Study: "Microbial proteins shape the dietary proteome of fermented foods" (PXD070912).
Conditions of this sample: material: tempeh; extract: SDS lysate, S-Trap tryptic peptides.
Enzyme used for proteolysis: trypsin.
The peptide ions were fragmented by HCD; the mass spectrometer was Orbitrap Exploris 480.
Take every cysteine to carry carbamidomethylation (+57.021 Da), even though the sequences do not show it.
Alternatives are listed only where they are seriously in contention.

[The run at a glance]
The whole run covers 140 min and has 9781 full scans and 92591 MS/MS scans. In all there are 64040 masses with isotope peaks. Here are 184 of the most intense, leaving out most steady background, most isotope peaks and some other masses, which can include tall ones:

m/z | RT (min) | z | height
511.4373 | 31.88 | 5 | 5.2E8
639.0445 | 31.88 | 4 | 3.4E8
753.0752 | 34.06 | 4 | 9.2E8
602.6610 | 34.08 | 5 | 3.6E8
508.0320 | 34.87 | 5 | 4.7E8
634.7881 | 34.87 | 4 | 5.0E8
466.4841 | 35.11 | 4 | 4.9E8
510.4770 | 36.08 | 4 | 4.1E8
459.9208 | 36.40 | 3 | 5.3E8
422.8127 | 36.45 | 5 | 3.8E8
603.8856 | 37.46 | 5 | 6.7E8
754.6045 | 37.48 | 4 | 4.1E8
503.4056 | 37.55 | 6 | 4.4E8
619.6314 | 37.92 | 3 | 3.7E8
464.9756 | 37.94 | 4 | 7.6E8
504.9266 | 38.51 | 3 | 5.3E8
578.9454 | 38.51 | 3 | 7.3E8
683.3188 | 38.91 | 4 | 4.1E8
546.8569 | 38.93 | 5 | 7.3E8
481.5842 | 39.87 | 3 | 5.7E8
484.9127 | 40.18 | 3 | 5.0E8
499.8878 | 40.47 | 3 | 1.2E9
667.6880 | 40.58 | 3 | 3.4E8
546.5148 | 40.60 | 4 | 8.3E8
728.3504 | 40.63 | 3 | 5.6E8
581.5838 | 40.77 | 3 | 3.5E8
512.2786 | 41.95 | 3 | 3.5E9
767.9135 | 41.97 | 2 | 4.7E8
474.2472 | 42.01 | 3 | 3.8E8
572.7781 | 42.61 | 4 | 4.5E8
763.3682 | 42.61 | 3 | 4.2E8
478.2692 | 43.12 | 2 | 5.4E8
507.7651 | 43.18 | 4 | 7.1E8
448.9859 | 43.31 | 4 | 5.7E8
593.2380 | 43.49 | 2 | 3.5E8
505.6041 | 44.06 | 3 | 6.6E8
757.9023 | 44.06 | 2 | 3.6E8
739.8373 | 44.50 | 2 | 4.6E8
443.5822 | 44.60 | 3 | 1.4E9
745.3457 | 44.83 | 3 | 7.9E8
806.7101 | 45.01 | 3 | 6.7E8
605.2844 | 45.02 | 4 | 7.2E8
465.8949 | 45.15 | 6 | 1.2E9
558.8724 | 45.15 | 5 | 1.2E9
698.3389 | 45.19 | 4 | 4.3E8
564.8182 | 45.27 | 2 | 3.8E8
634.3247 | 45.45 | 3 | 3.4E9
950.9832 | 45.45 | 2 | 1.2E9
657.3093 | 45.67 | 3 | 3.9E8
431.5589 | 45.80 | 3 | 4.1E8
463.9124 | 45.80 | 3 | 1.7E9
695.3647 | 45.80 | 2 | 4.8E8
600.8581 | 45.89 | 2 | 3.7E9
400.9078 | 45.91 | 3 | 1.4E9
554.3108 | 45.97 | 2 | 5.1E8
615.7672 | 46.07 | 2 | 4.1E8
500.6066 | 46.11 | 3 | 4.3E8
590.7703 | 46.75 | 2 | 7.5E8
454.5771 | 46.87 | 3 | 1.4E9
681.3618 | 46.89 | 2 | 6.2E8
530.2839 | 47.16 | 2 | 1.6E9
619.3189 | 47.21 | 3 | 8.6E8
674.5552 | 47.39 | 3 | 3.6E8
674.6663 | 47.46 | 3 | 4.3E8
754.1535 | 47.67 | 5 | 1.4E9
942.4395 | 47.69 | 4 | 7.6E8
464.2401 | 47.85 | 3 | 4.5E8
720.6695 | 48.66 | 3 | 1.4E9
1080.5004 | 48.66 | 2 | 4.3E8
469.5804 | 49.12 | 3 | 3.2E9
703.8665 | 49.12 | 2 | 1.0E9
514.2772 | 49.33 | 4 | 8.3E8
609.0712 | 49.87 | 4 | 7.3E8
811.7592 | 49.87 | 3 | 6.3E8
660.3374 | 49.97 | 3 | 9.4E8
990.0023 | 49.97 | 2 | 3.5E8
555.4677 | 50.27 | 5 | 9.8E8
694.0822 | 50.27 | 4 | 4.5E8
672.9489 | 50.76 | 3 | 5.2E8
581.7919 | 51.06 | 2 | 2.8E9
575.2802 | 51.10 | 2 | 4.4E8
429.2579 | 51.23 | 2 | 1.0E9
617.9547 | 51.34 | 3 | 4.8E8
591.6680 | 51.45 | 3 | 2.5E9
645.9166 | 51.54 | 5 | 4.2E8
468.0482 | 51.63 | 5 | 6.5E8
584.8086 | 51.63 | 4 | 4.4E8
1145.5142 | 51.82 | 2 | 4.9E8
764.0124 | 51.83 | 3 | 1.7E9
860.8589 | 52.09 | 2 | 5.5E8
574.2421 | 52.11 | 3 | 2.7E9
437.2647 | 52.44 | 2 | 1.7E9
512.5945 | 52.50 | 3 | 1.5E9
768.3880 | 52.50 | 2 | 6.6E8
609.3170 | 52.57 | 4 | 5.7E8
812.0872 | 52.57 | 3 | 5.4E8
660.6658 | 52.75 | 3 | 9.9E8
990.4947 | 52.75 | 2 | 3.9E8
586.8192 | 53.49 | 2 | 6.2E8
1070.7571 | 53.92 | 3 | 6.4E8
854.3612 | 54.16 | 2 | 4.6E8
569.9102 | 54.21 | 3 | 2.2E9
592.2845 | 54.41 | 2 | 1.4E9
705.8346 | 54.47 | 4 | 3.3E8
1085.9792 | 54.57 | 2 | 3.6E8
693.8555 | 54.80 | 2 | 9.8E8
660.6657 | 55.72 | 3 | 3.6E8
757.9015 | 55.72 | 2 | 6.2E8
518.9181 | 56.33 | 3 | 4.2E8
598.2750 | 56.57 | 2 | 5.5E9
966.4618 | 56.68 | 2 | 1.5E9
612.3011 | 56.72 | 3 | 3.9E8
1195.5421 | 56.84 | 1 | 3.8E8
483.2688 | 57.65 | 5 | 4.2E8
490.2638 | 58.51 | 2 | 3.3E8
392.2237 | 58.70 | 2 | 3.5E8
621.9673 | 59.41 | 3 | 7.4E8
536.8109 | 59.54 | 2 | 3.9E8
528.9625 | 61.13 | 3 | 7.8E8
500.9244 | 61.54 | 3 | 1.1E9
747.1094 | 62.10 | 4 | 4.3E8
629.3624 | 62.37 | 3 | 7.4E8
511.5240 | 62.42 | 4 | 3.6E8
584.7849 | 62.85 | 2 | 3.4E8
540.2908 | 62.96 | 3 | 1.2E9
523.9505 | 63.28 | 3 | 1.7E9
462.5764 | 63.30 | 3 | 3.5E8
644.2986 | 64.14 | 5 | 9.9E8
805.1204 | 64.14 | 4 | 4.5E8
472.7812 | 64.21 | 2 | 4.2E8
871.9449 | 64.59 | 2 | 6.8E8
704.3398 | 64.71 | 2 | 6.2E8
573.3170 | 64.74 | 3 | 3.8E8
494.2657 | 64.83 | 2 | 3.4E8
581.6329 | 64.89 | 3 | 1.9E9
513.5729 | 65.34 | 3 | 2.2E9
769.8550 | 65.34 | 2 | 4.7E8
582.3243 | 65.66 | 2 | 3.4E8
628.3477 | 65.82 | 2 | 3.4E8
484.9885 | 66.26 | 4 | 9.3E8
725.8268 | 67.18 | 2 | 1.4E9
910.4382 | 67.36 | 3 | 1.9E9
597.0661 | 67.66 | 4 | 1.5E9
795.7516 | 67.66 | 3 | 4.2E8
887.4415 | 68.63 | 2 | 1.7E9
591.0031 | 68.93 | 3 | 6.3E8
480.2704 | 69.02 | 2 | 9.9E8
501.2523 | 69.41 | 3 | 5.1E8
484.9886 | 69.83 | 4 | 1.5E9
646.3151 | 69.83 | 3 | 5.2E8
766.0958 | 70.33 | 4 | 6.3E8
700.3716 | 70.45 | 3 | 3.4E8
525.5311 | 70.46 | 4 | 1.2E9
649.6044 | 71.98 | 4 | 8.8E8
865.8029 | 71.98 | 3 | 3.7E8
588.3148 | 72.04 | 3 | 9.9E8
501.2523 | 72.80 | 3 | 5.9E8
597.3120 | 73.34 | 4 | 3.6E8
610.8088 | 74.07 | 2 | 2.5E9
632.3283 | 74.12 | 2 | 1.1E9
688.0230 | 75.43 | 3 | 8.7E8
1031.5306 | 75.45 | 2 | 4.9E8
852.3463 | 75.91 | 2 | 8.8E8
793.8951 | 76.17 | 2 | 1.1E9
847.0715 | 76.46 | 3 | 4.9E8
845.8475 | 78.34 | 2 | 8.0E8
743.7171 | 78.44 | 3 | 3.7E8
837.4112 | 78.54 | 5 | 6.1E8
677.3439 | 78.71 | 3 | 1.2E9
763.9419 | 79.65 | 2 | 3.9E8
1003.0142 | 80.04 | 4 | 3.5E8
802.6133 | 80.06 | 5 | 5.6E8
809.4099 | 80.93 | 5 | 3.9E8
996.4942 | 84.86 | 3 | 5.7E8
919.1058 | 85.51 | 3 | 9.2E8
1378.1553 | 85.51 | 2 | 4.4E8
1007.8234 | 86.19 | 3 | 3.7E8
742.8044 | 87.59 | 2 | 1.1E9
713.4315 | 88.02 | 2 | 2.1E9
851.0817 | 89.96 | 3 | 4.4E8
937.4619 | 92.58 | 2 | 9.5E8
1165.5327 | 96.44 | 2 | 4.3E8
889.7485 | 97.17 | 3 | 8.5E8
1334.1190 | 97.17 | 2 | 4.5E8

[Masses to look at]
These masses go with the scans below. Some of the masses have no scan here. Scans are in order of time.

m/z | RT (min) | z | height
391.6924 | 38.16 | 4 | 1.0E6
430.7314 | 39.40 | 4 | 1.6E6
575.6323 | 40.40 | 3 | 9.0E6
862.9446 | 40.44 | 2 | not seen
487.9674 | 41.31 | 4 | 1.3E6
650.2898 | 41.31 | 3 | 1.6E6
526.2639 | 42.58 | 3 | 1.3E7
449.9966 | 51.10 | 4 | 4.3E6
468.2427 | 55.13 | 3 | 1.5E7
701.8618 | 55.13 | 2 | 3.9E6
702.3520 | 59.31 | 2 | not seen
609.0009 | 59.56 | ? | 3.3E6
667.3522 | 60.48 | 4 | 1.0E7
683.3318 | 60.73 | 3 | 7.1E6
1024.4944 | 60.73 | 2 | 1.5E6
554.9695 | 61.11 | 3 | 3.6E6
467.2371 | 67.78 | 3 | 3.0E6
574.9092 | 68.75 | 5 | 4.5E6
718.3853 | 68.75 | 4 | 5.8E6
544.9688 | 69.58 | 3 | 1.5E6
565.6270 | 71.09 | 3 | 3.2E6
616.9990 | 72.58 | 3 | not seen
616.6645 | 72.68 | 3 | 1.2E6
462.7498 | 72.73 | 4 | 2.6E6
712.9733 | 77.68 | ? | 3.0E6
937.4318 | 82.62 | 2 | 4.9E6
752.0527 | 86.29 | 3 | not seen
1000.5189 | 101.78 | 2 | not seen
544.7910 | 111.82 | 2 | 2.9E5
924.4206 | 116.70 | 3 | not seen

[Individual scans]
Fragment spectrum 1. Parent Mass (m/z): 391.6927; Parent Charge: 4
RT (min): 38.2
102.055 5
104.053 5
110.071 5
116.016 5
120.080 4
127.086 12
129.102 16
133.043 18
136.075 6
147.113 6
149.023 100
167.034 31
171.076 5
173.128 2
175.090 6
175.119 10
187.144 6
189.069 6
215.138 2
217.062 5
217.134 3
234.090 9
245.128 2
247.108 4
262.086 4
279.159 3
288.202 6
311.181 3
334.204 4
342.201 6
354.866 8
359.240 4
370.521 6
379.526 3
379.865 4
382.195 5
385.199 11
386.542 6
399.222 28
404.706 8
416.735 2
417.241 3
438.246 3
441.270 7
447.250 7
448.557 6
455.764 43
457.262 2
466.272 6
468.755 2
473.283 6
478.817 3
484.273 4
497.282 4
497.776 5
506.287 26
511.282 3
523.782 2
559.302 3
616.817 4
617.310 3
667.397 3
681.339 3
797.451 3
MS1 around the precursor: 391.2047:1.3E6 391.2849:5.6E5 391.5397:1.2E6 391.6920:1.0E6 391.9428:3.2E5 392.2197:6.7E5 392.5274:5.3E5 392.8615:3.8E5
Ion assignments:
102.06: imm E
104.05: imm M
129.10: y1-H2O
147.11: y1
175.09: a2
311.18: y7 3+
416.74: y6 2+
457.26: y7-H2O 2+
466.27: y7 2+
523.78: y8 2+
559.30: y9 2+
616.82: y10 2+
681.34: y11 2+
Top candidate: AMEDADVKNKWEK
Reliability: good

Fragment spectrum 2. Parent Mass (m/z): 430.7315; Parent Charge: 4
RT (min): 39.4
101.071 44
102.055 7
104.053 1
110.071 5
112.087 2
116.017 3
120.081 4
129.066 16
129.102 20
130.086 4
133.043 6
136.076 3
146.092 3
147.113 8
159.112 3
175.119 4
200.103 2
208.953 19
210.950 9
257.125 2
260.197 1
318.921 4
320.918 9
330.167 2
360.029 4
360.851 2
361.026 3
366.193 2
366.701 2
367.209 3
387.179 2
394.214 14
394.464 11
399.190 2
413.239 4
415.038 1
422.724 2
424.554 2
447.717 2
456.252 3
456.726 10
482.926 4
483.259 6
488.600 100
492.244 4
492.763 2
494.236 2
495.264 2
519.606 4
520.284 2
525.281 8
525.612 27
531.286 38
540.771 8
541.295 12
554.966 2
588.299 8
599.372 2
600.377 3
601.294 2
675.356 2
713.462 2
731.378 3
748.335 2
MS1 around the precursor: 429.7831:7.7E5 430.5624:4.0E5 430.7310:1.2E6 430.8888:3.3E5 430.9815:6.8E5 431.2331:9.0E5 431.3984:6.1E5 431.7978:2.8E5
Ion assignments:
101.07: a2
102.06: imm E
112.09: imm R-NH3
120.08: imm F
129.07: b2
175.12: y1
200.10: int. AQ
257.13: b3
366.19: y6 2+
366.70: y12 4+
413.24: y10 3+
456.25: y11 3+
488.60: y12 3+
492.76: y8 2+
495.26: b9 2+
531.29: y13 3+
541.30: y9 2+
554.97: y14 3+
675.36: y11-NH3 2+
731.38: y6
Top candidate: GAQPERPPRPPQSFR
Reliability: firm

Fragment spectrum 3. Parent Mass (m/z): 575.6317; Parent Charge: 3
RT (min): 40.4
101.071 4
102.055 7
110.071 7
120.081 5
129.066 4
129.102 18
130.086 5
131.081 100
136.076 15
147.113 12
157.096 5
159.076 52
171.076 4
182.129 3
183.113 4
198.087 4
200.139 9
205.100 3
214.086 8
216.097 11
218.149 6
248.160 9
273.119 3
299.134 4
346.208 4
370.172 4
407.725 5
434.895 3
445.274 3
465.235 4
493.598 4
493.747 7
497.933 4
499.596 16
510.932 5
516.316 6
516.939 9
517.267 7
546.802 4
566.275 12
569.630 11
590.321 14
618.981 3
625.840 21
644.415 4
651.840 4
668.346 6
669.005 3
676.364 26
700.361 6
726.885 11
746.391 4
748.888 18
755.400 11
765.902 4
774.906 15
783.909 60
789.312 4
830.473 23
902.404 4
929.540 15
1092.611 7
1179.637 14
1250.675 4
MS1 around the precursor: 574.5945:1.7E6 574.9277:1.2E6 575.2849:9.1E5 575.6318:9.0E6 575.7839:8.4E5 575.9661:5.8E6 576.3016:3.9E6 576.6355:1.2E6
Ion assignments:
101.07: imm Q
102.06: imm E
129.07: int. AG
129.10: y1-H2O
130.09: y1-NH3
131.08: a2
136.08: imm Y
147.11: y1
157.10: int. VG
159.08: b2
198.09: b3-H2O
200.14: y2-H2O
216.10: b3
218.15: y2
273.12: b4
346.21: y3
445.27: y4
516.32: y5
546.80: y10 2+
569.63: precursor-H2O 3+
590.32: y11 2+
625.84: y12 2+
644.42: y6
676.36: y13 2+
726.89: y14 2+
746.39: y15-H2O 2+
755.40: y15 2+
774.91: y16-H2O 2+
783.91: y16 2+
830.47: y8
929.54: y9
1092.61: y10
1179.64: y11
1250.68: y12
Top candidate: SAGGTTASYVGEKAVQAK
Reliability: firm

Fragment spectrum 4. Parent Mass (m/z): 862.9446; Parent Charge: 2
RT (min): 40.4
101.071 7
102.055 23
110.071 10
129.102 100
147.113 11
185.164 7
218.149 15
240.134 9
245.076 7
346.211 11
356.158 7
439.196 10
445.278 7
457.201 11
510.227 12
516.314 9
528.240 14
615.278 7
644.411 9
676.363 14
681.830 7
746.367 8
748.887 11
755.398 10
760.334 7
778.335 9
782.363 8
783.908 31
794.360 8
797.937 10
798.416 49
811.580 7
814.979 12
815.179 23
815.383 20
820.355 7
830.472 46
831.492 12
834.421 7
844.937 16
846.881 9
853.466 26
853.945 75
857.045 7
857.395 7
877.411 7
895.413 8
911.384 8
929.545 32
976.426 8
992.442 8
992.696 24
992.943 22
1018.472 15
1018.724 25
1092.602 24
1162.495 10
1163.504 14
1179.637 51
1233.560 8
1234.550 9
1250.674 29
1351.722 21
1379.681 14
Same neutral mass as scan 3, in a different charge state and at about the same time. The peaks in common include that scan's y8, y9, y10, y11, y12, y13 2+, y15 2+ and y16 2+.
Ion assignments:
101.07: imm Q
102.06: imm E
129.10: y1-H2O
147.11: y1
218.15: y2
346.21: y3
356.16: b5-H2O
445.28: y4
457.20: b6-H2O
516.31: y5
528.24: b7-H2O
615.28: b8-H2O
644.41: y6
676.36: y13 2+
681.83: b15-NH3 2+
755.40: y15 2+
778.34: b9-H2O
783.91: y16 2+
830.47: y8
853.95: precursor-H2O 2+
877.41: b10-H2O
895.41: b10
929.55: y9
1092.60: y10
1179.64: y11
1250.67: y12
1351.72: y13
1379.68: b15
Top candidate: SAGGTTASYVGEKAVQAK
Reliability: firm

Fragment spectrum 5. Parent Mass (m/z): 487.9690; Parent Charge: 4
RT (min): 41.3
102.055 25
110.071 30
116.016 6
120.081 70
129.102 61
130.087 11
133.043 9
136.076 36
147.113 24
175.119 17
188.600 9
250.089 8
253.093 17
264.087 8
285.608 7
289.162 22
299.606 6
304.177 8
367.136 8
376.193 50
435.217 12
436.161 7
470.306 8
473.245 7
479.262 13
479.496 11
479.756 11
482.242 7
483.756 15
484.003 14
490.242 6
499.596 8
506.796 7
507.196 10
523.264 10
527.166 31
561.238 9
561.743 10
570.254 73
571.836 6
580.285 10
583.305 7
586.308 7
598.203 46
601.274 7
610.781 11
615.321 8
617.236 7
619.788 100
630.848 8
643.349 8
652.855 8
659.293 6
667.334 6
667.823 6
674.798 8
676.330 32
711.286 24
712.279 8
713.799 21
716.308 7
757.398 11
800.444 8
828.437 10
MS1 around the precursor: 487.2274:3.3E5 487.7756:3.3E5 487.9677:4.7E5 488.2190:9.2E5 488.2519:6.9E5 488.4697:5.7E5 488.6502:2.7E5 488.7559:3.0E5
Ion assignments:
102.06: imm E
110.07: imm H
120.08: imm F
133.04: imm C(cam)
175.12: y1
188.60: y4 2+
253.09: b2
264.09: b4 2+
289.16: y3
299.61: b5 2+
367.14: b3
376.19: y4
490.24: y9 2+
523.26: y5
527.17: b4
561.74: y10-NH3 2+
570.25: y10 2+
580.29: y6
598.20: b5
610.78: y11-H2O 2+
619.79: y11 2+
667.82: y12-NH3 2+
676.33: y12 2+
711.29: b6
713.80: b12 2+
Top candidate: DHNCALVCRNEGFSGGR
Reliability: firm

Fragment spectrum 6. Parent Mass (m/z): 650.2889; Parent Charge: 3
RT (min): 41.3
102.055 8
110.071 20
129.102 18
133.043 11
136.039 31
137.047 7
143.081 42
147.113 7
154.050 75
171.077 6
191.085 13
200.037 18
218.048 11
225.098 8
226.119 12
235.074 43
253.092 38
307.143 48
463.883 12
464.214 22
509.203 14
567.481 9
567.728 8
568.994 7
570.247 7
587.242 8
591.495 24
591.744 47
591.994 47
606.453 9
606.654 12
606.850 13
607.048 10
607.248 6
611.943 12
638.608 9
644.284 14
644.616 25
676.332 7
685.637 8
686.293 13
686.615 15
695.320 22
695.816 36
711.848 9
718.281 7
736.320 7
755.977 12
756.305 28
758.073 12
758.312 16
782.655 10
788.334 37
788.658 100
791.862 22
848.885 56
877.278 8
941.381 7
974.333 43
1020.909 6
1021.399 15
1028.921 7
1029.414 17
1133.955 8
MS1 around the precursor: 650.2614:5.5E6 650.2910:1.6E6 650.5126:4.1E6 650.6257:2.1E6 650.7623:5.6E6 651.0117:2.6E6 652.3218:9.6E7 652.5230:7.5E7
Same neutral mass as scan 5, in a different charge state and at about the same time. Recurring here: scan 5's b2, y10 2+ and y12 2+.
Ion assignments:
102.06: imm E
110.07: imm H
133.04: imm C(cam)
225.10: a2
253.09: b2
570.25: y10 2+
611.94: y16 3+
644.28: precursor-H2O 3+
644.62: precursor-NH3 3+
676.33: y12 2+
711.85: y13 2+
791.86: y14 2+
848.89: y15 2+
Top candidate: DHNCALVCRNEGFSGGR
Reliability: good

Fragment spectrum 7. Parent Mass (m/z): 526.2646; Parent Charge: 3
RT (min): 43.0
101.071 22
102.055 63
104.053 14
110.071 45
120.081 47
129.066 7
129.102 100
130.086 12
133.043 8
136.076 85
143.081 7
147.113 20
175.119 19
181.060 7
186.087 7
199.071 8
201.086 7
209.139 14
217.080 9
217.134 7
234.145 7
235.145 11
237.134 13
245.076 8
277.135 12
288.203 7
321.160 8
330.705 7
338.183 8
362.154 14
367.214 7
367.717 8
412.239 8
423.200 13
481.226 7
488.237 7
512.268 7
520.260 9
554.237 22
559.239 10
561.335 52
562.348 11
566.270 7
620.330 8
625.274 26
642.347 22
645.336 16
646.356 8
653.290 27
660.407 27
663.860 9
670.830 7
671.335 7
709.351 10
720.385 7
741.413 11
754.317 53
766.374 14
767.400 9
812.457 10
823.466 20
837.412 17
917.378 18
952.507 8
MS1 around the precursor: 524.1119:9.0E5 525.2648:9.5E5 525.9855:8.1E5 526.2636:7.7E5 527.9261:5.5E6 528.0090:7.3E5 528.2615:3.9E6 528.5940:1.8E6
Ion assignments:
101.07: imm Q
102.06: imm E
104.05: imm M
110.07: imm H
129.10: y1-H2O
130.09: y1-NH3
136.08: imm Y
147.11: y1
186.09: int. GQ
201.09: int. AE
209.14: a2
237.13: b2
330.71: y6 2+
412.24: y7 2+
423.20: b4
520.26: precursor-H2O 3+
554.24: b5
561.34: y5
625.27: b6
660.41: y6
670.83: y12 2+
671.34: y12 2+ isotope
754.32: b7
823.47: y7
917.38: b8
952.51: y8
Top candidate: HVADMAEYVGQKTK
Reliability: firm

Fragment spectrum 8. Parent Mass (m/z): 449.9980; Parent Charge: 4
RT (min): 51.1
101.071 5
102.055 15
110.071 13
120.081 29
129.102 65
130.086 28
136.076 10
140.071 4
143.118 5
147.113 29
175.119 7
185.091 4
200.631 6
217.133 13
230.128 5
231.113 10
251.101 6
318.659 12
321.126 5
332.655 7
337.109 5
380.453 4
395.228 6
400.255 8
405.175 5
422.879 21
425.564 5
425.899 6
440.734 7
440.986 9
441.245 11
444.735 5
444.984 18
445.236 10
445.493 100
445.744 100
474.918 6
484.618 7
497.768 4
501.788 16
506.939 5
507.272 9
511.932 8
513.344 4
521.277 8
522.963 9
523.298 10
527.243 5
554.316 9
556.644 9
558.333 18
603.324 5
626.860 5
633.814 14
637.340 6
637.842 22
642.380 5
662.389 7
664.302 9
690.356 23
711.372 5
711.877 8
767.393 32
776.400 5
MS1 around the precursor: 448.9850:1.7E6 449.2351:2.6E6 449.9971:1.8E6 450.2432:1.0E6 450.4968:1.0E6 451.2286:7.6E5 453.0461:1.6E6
Ion assignments:
102.06: a1
110.07: imm H
120.08: imm F
129.10: y1-H2O
130.09: y1-NH3
147.11: y1
200.63: y4 2+
332.66: b6-H2O 2+
400.26: y4
445.49: precursor-H2O 4+
445.74: precursor-NH3 4+
484.62: y13 3+
501.79: y9 2+
513.34: y5
522.96: y14 3+
523.30: y14 3+ isotope
527.24: b5-H2O
554.32: int. HIFR
556.64: y15 3+
558.33: y10 2+
626.86: y11 2+
633.81: b11-H2O 2+
662.39: y12 2+
664.30: b6-H2O
690.36: b12-H2O 2+
767.39: b14-H2O 2+
776.40: b14 2+
Top candidate: ETDKAHIFRADLPGVK
Reliability: firm

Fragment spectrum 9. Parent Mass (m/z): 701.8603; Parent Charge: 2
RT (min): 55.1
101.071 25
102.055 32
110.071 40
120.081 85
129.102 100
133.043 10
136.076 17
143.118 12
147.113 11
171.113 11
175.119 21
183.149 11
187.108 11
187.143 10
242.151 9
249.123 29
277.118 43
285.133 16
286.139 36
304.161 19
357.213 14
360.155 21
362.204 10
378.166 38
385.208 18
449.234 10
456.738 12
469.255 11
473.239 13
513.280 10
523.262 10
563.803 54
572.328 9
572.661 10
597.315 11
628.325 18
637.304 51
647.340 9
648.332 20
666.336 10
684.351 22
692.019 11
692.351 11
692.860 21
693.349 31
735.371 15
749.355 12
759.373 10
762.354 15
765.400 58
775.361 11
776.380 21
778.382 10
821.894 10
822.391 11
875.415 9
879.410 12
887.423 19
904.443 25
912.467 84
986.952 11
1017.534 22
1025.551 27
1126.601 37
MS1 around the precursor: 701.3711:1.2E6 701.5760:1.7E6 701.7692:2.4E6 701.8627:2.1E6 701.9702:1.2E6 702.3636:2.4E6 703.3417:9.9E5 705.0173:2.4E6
Ion assignments:
101.07: imm Q
102.06: imm E
120.08: imm F
136.08: imm Y
175.12: y1
249.12: a2
277.12: b2
360.16: b3-H2O
378.17: b3
456.74: y7 2+
473.24: b4-H2O
513.28: y8 2+
523.26: y4
563.80: y9 2+
628.33: y10 2+
637.30: y5
692.86: precursor-H2O 2+
693.35: precursor-NH3 2+
765.40: y6
912.47: y7
1025.55: y8
1126.60: y9
Top candidate: FETLFKNQYGR
Reliability: firm
Probably mixed in: GLDVIQQAQSGTGK, 2+, precursor 701.37. Ions: y1 147.11, b2 171.11, b3 286.14, y4 362.20, b4 385.21, y5 449.23, y7 648.33, y9 904.44, y10 1017.53

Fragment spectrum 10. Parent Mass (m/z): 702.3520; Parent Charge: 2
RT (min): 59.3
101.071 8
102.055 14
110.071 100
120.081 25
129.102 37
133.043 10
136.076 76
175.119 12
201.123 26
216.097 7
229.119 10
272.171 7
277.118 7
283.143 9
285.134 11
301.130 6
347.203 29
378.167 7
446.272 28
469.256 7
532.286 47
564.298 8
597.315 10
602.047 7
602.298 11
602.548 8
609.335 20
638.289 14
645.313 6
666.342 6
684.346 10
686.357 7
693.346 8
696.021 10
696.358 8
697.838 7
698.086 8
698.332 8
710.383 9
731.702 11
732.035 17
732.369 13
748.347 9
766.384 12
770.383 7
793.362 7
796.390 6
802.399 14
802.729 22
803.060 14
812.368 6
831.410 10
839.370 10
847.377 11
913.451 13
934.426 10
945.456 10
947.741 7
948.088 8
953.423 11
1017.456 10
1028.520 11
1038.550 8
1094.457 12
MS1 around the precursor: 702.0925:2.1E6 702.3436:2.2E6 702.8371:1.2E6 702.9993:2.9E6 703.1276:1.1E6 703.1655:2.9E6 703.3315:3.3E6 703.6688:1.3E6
Relative to scan 9, the neutral mass is about 0.98 Da heavier. The peaks in common include scan 9's b2, b3 and y1. Moved by the same mass, divided by the ion's charge: scan 9's y5 to 638.29, y6 to 766.38, y7 to 913.45, y9 2+ to 564.30.
Ion assignments:
101.07: imm Q
102.06: imm E
120.08: imm F
136.08: imm Y
175.12: y1
277.12: b2
378.17: b3
564.30: y9 2+
638.29: y5
693.35: precursor-H2O 2+
766.38: y6
913.45: y7
Top candidate: FETLFKN[Deamidated]QYGR
Reliability: tentative
Close rivals: FETLFKNQ[Deamidated]YGR [speculative]

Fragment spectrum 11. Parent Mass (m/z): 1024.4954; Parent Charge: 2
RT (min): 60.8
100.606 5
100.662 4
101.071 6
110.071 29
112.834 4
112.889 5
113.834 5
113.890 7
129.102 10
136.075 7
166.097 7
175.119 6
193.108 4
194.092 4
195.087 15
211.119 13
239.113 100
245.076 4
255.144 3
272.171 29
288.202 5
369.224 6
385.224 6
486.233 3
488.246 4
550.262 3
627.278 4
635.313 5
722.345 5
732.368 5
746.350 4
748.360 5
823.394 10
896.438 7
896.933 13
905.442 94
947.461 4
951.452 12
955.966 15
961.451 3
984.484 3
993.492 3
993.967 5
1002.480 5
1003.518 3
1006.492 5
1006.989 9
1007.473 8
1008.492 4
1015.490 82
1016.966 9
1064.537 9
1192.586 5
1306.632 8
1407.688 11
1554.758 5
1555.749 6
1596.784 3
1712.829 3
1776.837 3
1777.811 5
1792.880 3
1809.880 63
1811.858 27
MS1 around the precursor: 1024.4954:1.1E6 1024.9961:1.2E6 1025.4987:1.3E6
Ion assignments:
101.07: imm Q
110.07: imm H
175.12: y1
211.12: a2
239.11: b2
255.14: y2-NH3
272.17: y2
488.25: y4
635.31: y5
722.35: y6
823.39: y7
896.44: y16-H2O 2+
896.93: y16-NH3 2+
905.44: y16 2+
947.46: y17-NH3 2+
951.45: y8
955.97: y17 2+
1015.49: precursor-H2O 2+
1064.54: y9
1192.59: y10
1306.63: y11
1407.69: y12
1554.76: y13
1555.75: y13 isotope
1712.83: y15
1776.84: b16
1809.88: y16
Top candidate: HTPGTFTNQLQTSFSEPR
Reliability: firm

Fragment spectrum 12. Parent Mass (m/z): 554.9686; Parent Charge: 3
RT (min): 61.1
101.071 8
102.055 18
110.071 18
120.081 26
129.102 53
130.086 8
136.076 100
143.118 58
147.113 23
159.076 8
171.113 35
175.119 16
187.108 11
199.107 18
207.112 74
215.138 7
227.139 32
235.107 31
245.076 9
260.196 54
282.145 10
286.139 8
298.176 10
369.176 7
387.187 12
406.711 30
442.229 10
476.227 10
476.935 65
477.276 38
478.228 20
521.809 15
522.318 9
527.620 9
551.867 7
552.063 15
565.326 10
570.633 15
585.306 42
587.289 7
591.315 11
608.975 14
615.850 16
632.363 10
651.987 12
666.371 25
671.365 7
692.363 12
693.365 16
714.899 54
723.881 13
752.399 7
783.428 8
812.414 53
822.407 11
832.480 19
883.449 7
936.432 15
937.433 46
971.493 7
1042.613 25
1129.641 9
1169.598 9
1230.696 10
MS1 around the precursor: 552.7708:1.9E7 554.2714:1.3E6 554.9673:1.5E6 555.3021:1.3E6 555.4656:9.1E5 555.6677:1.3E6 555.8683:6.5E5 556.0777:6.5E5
Ion assignments:
102.06: imm E
129.10: y1-H2O
130.09: y1-NH3
136.08: imm Y
147.11: y1
207.11: a2
235.11: b2
260.20: y2
286.14: int. TSP
298.18: int. SPL
387.19: int. PTTS
476.94: y13 3+
521.81: y9 2+
565.33: y10 2+
615.85: y11 2+
632.36: y5
666.37: y12 2+
714.90: y13 2+
832.48: y7
1042.61: y9
1129.64: y10
1230.70: y11
Top candidate: YAPTTSPLSIEKDIK
Reliability: firm

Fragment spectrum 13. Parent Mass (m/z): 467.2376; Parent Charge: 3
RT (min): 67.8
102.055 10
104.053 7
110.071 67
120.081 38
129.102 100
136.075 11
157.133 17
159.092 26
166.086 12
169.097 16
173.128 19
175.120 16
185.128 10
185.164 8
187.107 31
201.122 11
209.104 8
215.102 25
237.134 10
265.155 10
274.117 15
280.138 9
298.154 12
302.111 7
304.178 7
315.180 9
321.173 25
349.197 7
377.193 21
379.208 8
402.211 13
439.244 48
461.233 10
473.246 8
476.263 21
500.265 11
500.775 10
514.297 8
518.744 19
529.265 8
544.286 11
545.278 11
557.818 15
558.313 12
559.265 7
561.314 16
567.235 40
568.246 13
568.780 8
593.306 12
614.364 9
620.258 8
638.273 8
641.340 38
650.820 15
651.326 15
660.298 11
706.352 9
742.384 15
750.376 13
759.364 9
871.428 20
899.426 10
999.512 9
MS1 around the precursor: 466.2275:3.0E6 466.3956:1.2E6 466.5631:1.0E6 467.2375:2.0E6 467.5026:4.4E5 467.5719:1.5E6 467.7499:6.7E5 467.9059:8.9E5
Ion assignments:
102.06: imm E
110.07: imm H
120.08: imm F
159.09: imm W
166.09: y1
187.11: a2
215.10: b2
265.16: y2
280.14: int. AAH
321.17: y6 2+
377.19: int. PAAH
379.21: int. AAHV
402.21: y3
461.23: precursor-H2O 3+
473.25: y4
476.26: int. PAAHV
500.27: y9 2+
544.29: y5
559.27: b10-H2O 2+
593.31: y10 2+
641.34: y6
650.82: y11 2+
651.33: y11 2+ isotope
742.38: y7
759.36: b6
871.43: y8
999.51: y9
Top candidate: VDWKETPAAHVF
Reliability: firm

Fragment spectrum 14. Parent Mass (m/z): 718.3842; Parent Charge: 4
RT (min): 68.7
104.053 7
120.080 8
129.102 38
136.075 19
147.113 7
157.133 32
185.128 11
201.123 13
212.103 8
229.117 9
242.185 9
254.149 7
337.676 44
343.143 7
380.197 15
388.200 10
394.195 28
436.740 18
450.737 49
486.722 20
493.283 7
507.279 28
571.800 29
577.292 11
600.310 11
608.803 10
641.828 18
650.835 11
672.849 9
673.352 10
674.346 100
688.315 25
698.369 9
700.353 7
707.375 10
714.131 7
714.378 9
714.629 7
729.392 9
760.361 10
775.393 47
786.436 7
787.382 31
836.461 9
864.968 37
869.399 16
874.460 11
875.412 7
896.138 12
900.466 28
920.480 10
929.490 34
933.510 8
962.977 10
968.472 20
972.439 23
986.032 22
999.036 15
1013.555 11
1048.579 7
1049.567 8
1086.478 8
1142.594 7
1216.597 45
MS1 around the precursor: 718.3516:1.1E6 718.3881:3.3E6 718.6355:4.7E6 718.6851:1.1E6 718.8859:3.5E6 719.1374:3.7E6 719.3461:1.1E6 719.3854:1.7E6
Ion assignments:
104.05: imm M
129.10: y1-H2O
147.11: y1
157.13: a2
185.13: b2
201.12: y2-NH3
212.10: int. PN
242.19: int. LK
337.68: y7 2+
343.14: int. PNM
388.20: y8 2+
394.20: b7 2+
450.74: b8 2+
507.28: b9 2+
571.80: b10 2+
577.29: y6
600.31: b11 2+
608.80: y12 2+
641.83: b12-H2O 2+
650.84: b12 2+
672.85: y13 2+
673.35: y13 2+ isotope
674.35: y7
688.32: b6
698.37: b13-H2O 2+
707.38: b13 2+
714.13: precursor-NH3 4+
714.38: precursor-NH3 4+ isotope
714.63: precursor-NH3 4+ 2nd isotope
729.39: y14 2+
775.39: y8
787.38: b7
836.46: y16 2+
864.97: y17 2+
874.46: y9
896.14: y25 3+
900.47: b8
920.48: y18-H2O 2+
929.49: y18 2+
933.51: b17 2+
986.03: y19 2+
999.04: b18 2+
1013.56: b9
1142.59: b10
1216.60: y12
Top candidate: ALNDHHVLLEGTLLKPNMVTPGSQSAK
Reliability: firm

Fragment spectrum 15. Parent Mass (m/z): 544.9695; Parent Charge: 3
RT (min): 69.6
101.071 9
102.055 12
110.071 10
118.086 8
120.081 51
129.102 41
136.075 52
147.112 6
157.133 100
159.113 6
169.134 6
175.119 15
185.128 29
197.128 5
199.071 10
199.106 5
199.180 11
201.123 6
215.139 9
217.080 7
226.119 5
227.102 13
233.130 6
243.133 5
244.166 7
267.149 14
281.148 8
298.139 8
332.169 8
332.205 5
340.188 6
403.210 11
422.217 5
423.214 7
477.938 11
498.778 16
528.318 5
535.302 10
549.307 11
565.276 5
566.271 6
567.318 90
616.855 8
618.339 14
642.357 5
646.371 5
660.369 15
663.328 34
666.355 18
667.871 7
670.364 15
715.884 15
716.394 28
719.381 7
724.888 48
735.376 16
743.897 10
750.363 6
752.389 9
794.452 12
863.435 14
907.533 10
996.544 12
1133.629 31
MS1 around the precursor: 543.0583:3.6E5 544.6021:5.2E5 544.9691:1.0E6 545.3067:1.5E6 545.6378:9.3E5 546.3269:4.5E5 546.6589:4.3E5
Ion assignments:
102.06: imm E
136.08: imm Y
157.13: a2
169.13: int. VP-CO
175.12: y1
185.13: b2
197.13: int. VP
199.07: int. ES-H2O
199.11: int. PE-CO
215.14: int. IE-CO
217.08: int. ES
227.10: int. PE
243.13: int. IE
340.19: int. PEL
567.32: y10 2+
616.86: y11 2+
660.37: y12 2+
666.36: y6
715.88: y13-H2O 2+
724.89: y13 2+
794.45: y7
907.53: y8
1133.63: y10
Top candidate: AIESVPELKSYLGAR
Reliability: firm

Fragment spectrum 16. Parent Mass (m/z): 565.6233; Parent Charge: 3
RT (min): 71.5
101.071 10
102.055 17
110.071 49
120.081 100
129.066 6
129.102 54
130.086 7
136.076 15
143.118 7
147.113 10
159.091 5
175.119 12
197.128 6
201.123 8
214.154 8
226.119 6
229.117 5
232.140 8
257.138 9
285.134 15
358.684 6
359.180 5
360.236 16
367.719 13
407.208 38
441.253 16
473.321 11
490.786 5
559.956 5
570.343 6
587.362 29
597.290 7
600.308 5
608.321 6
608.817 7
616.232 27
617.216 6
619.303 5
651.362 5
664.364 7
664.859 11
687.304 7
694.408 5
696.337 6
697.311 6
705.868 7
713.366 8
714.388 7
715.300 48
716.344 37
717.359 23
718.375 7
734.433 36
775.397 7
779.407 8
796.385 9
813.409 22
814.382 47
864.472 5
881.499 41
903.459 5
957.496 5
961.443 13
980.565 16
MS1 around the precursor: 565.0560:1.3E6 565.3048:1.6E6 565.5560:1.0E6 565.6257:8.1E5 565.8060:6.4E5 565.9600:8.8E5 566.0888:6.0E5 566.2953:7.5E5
Ion assignments:
102.06: imm E
110.07: imm H
120.08: imm F
175.12: y1
201.12: int. EV-CO
229.12: int. EV
232.14: y2
257.14: a2
285.13: b2
360.24: y3
367.72: y6 2+
441.25: y7 2+
473.32: y4
490.79: y8 2+
559.96: precursor-NH3 3+
570.34: y5-NH3
587.36: y5
616.23: b5
705.87: y12 2+
715.30: b6
734.43: y6
779.41: y13 2+
814.38: b7
864.47: y7-NH3
881.50: y7
961.44: b8
980.57: y8
Top candidate: HFDSEVVFFNIKGR
Reliability: firm

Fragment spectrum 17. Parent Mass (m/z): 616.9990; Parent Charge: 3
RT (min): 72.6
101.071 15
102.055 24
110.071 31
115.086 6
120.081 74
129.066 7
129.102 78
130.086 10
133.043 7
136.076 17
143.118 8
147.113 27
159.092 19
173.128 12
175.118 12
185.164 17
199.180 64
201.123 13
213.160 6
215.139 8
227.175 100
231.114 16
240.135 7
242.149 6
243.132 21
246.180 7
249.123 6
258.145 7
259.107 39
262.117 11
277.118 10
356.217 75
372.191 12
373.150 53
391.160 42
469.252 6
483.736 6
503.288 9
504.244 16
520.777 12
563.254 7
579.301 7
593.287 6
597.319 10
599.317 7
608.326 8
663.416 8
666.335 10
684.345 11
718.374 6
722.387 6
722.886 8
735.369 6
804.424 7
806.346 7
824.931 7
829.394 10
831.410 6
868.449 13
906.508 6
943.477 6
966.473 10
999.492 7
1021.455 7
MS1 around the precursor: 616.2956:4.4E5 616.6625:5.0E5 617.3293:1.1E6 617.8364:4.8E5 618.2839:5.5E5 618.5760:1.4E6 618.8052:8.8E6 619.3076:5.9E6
Ion assignments:
101.07: imm Q
102.06: imm E
110.07: imm H
120.08: imm F
129.10: y1-H2O
130.09: y1-NH3
147.11: y1
159.09: imm W
173.13: a2
201.12: b2
240.14: b3-H2O
258.15: b3
593.29: b11 2+
663.42: y5
722.39: y12 2+
722.89: y12 2+ isotope
829.39: b8
906.51: y7
999.49: b10
Top candidate: LSGFHGTELGWFKIQK with an M+1 precursor
Reliability: good

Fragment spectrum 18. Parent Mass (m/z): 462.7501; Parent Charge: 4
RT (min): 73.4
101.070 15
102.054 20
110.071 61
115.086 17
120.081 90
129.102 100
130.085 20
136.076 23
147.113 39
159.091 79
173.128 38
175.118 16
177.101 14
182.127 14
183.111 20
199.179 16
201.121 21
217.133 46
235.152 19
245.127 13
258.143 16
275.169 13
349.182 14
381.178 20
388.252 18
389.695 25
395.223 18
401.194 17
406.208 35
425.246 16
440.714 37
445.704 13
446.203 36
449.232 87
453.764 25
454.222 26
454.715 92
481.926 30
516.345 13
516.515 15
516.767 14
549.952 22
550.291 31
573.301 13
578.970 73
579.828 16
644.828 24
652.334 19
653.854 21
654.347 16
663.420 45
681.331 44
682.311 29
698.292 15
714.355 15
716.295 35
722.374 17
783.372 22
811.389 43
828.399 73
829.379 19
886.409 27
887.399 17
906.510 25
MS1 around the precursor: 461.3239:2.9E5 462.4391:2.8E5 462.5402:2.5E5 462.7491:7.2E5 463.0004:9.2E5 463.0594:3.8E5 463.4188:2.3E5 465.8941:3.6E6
Ion assignments:
101.07: imm Q
102.05: imm E
110.07: imm H
120.08: imm F
129.10: y1-H2O
130.09: y1-NH3
147.11: y1
159.09: imm W
173.13: a2
183.11: b2-H2O
201.12: b2
258.14: b3
275.17: y2
388.25: y3
425.25: y6 2+
453.76: y7 2+
481.93: y12 3+
516.35: y4
549.95: y14 3+
550.29: y14 3+ isotope
578.97: y15 3+
653.85: y11 2+
663.42: y5
722.37: y12 2+
829.38: b8
906.51: y7
Top candidate: LSGFHGTELGWFKIQK
Reliability: firm

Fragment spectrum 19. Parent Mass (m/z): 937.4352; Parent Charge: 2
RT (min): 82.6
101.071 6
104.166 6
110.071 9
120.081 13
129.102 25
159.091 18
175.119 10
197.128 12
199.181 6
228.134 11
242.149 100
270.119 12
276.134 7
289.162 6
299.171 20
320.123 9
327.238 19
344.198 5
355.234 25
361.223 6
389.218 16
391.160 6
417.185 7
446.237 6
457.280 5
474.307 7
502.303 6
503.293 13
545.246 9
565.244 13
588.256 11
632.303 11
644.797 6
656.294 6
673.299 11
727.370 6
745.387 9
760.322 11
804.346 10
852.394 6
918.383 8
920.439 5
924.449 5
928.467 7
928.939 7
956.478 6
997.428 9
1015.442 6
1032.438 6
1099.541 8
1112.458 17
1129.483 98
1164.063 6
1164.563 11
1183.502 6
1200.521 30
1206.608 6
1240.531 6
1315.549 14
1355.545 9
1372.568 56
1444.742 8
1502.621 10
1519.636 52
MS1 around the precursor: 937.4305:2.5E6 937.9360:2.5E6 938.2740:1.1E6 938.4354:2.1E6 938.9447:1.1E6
Ion assignments:
101.07: a2
110.07: imm H
120.08: imm F
242.15: b3
270.12: y2
276.13: int. QF
320.12: int. FGD
327.24: a4
355.23: b4
391.16: int. FGDA
417.19: y3
474.31: a5
502.30: b5
545.25: y4
565.24: y9 2+
673.30: y5
727.37: b8-H2O
745.39: b8
760.32: y13 2+
804.35: y6
918.38: y7
956.48: b10
1032.44: y8
1112.46: y9-NH3
1129.48: y9
1183.50: y10-NH3
1200.52: y10
1315.55: y11
1355.55: y12-NH3
1372.57: y12
1502.62: y13-NH3
1519.64: y13
Top candidate: GALIFGDAPNNMQQFHN
Reliability: firm

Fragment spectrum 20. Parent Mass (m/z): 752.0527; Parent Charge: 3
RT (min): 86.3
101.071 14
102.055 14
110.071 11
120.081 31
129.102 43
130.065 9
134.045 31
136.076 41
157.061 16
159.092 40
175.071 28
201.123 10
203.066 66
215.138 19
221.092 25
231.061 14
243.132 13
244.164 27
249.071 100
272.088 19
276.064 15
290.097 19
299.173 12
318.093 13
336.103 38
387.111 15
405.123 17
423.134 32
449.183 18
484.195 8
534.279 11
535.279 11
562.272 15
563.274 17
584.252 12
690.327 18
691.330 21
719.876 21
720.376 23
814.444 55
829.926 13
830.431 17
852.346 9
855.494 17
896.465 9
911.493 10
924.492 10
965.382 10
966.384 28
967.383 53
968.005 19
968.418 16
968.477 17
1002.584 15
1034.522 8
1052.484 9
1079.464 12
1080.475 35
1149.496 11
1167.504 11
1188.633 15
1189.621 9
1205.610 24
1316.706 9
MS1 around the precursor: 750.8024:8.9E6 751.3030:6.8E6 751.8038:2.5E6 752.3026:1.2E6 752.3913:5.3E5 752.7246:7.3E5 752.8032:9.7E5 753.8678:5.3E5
Ion assignments:
101.07: imm Q
102.06: imm E
120.08: imm F
129.10: y1-H2O
136.08: imm Y
159.09: imm W
221.09: b2
244.16: y2
814.44: y14 2+
855.49: y8
924.49: y16 2+
968.01: y17 2+
1188.63: y10
1316.71: y11
Top candidate: YGVSGYPTIQWFPKGSLEPK
Reliability: good
Probably mixed in: FGPM[Oxidation]IQCDLSSDD, 2+, precursor 750.80. Ions: y1 134.05, y2 249.07, y3 336.10, y4 423.13, b4 449.18, b5 562.27, b6 690.33, b8 965.38

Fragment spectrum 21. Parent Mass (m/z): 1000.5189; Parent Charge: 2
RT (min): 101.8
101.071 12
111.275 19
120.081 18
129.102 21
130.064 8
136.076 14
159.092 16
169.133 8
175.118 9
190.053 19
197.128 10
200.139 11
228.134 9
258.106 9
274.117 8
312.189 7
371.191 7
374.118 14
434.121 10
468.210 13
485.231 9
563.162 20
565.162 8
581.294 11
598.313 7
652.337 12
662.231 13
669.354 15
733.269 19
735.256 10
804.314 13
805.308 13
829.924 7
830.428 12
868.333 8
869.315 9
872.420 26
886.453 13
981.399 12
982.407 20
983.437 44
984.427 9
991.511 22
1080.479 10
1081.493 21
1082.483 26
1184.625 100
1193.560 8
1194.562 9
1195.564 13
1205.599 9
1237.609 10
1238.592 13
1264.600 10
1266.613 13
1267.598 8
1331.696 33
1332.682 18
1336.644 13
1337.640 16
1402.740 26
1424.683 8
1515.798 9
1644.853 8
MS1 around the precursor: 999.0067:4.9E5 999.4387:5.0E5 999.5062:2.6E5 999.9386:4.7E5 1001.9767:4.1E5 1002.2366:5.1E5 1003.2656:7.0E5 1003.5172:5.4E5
Ion assignments:
101.07: a1
120.08: imm F
200.14: a2
228.13: b2
371.19: int. QEL
468.21: b4-NH3
485.23: b4
581.29: b5-NH3
598.31: b5
652.34: b6-NH3
669.35: b6
991.51: precursor-H2O 2+
1184.63: y11
1238.59: b12-H2O
1331.70: y12
1402.74: y13
1515.80: y14
1644.85: y15
Top candidate: QVQELAFPGSAQDVERLL
Reliability: good

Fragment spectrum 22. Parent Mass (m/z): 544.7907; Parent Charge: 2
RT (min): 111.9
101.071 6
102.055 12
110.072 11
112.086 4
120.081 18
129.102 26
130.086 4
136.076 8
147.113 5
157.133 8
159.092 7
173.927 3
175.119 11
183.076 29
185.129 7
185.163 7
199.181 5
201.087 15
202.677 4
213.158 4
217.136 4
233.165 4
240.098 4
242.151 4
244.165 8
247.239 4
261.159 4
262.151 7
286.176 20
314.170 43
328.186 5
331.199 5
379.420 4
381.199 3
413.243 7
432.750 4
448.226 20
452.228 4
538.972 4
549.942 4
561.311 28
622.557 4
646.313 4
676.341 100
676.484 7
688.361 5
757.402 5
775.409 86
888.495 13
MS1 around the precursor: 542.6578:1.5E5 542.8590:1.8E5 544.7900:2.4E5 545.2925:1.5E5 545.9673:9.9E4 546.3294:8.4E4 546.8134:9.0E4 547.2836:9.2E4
Ion assignments:
102.06: a1
112.09: imm R-NH3
157.13: int. AL-CO
159.09: imm W
175.12: y1
183.08: b2-H2O
185.13: int. AL
185.16: int. LV-CO
201.09: b2
213.16: int. LV
262.15: y2
286.18: a3
314.17: b3
328.19: int. LVD
413.24: b4
448.23: y3
561.31: y4
676.34: y5
757.40: y6-H2O
775.41: y6
888.50: y7
Top candidate: [Acetyl]-SALVDIWSR
Reliability: firm

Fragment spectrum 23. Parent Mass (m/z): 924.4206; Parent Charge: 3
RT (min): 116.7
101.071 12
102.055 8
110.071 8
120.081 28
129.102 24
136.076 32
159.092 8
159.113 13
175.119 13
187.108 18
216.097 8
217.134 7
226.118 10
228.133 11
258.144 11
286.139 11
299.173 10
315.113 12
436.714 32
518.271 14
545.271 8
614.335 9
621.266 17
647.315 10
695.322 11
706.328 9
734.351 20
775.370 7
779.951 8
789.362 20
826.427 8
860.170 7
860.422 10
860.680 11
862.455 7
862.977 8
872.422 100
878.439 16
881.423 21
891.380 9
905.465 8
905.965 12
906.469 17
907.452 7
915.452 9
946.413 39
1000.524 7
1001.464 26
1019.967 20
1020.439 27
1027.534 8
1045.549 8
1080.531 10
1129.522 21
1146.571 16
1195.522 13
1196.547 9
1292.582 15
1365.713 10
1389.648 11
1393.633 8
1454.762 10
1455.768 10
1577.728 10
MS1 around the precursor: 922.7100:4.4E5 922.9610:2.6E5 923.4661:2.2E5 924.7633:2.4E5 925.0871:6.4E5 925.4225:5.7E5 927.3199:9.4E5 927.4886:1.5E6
Ion assignments:
101.07: imm Q
102.06: imm E
120.08: imm F
136.08: imm Y
175.12: y1
216.10: int. SQ
226.12: int. PQ
286.14: int. PST
315.11: int. PGC
436.71: y7 2+
518.27: y4
647.32: y5
775.37: y6
789.36: y13 2+
872.42: y7
946.41: y16 2+
1001.46: y8
1129.52: y9
1292.58: y10
1393.63: y11
1577.73: y13
Top candidate: NGIFGMIFPGCPSTYQEPQESQQR
Reliability: firm

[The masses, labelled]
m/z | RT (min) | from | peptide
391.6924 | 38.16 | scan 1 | AMEDADVKNKWEK
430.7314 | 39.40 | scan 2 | GAQPERPPRPPQSFR
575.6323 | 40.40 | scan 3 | SAGGTTASYVGEKAVQAK
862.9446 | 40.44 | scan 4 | SAGGTTASYVGEKAVQAK
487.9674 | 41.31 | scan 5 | DHNCALVCRNEGFSGGR
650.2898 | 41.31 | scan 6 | DHNCALVCRNEGFSGGR
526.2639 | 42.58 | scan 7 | HVADMAEYVGQKTK
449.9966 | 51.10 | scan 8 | ETDKAHIFRADLPGVK
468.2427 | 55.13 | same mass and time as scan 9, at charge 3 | FETLFKNQYGR
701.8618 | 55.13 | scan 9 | FETLFKNQYGR
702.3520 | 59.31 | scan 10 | FETLFKN[Deamidated]QYGR (uncertain)
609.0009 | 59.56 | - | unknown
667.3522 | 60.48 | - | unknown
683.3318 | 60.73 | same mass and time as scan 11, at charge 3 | HTPGTFTNQLQTSFSEPR
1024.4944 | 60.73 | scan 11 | HTPGTFTNQLQTSFSEPR
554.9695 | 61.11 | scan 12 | YAPTTSPLSIEKDIK
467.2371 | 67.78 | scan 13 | VDWKETPAAHVF
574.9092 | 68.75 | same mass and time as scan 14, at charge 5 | ALNDHHVLLEGTLLKPNMVTPGSQSAK
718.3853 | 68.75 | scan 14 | ALNDHHVLLEGTLLKPNMVTPGSQSAK
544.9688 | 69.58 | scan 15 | AIESVPELKSYLGAR
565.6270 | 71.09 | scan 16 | HFDSEVVFFNIKGR
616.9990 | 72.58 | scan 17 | LSGFHGTELGWFKIQK with an M+1 precursor
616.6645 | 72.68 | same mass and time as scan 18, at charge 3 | LSGFHGTELGWFKIQK
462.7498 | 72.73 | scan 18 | LSGFHGTELGWFKIQK
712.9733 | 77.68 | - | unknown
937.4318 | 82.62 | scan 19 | GALIFGDAPNNMQQFHN
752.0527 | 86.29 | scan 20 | YGVSGYPTIQWFPKGSLEPK
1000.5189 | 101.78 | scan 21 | QVQELAFPGSAQDVERLL
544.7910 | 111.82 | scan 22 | [Acetyl]-SALVDIWSR
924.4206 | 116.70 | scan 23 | NGIFGMIFPGCPSTYQEPQESQQR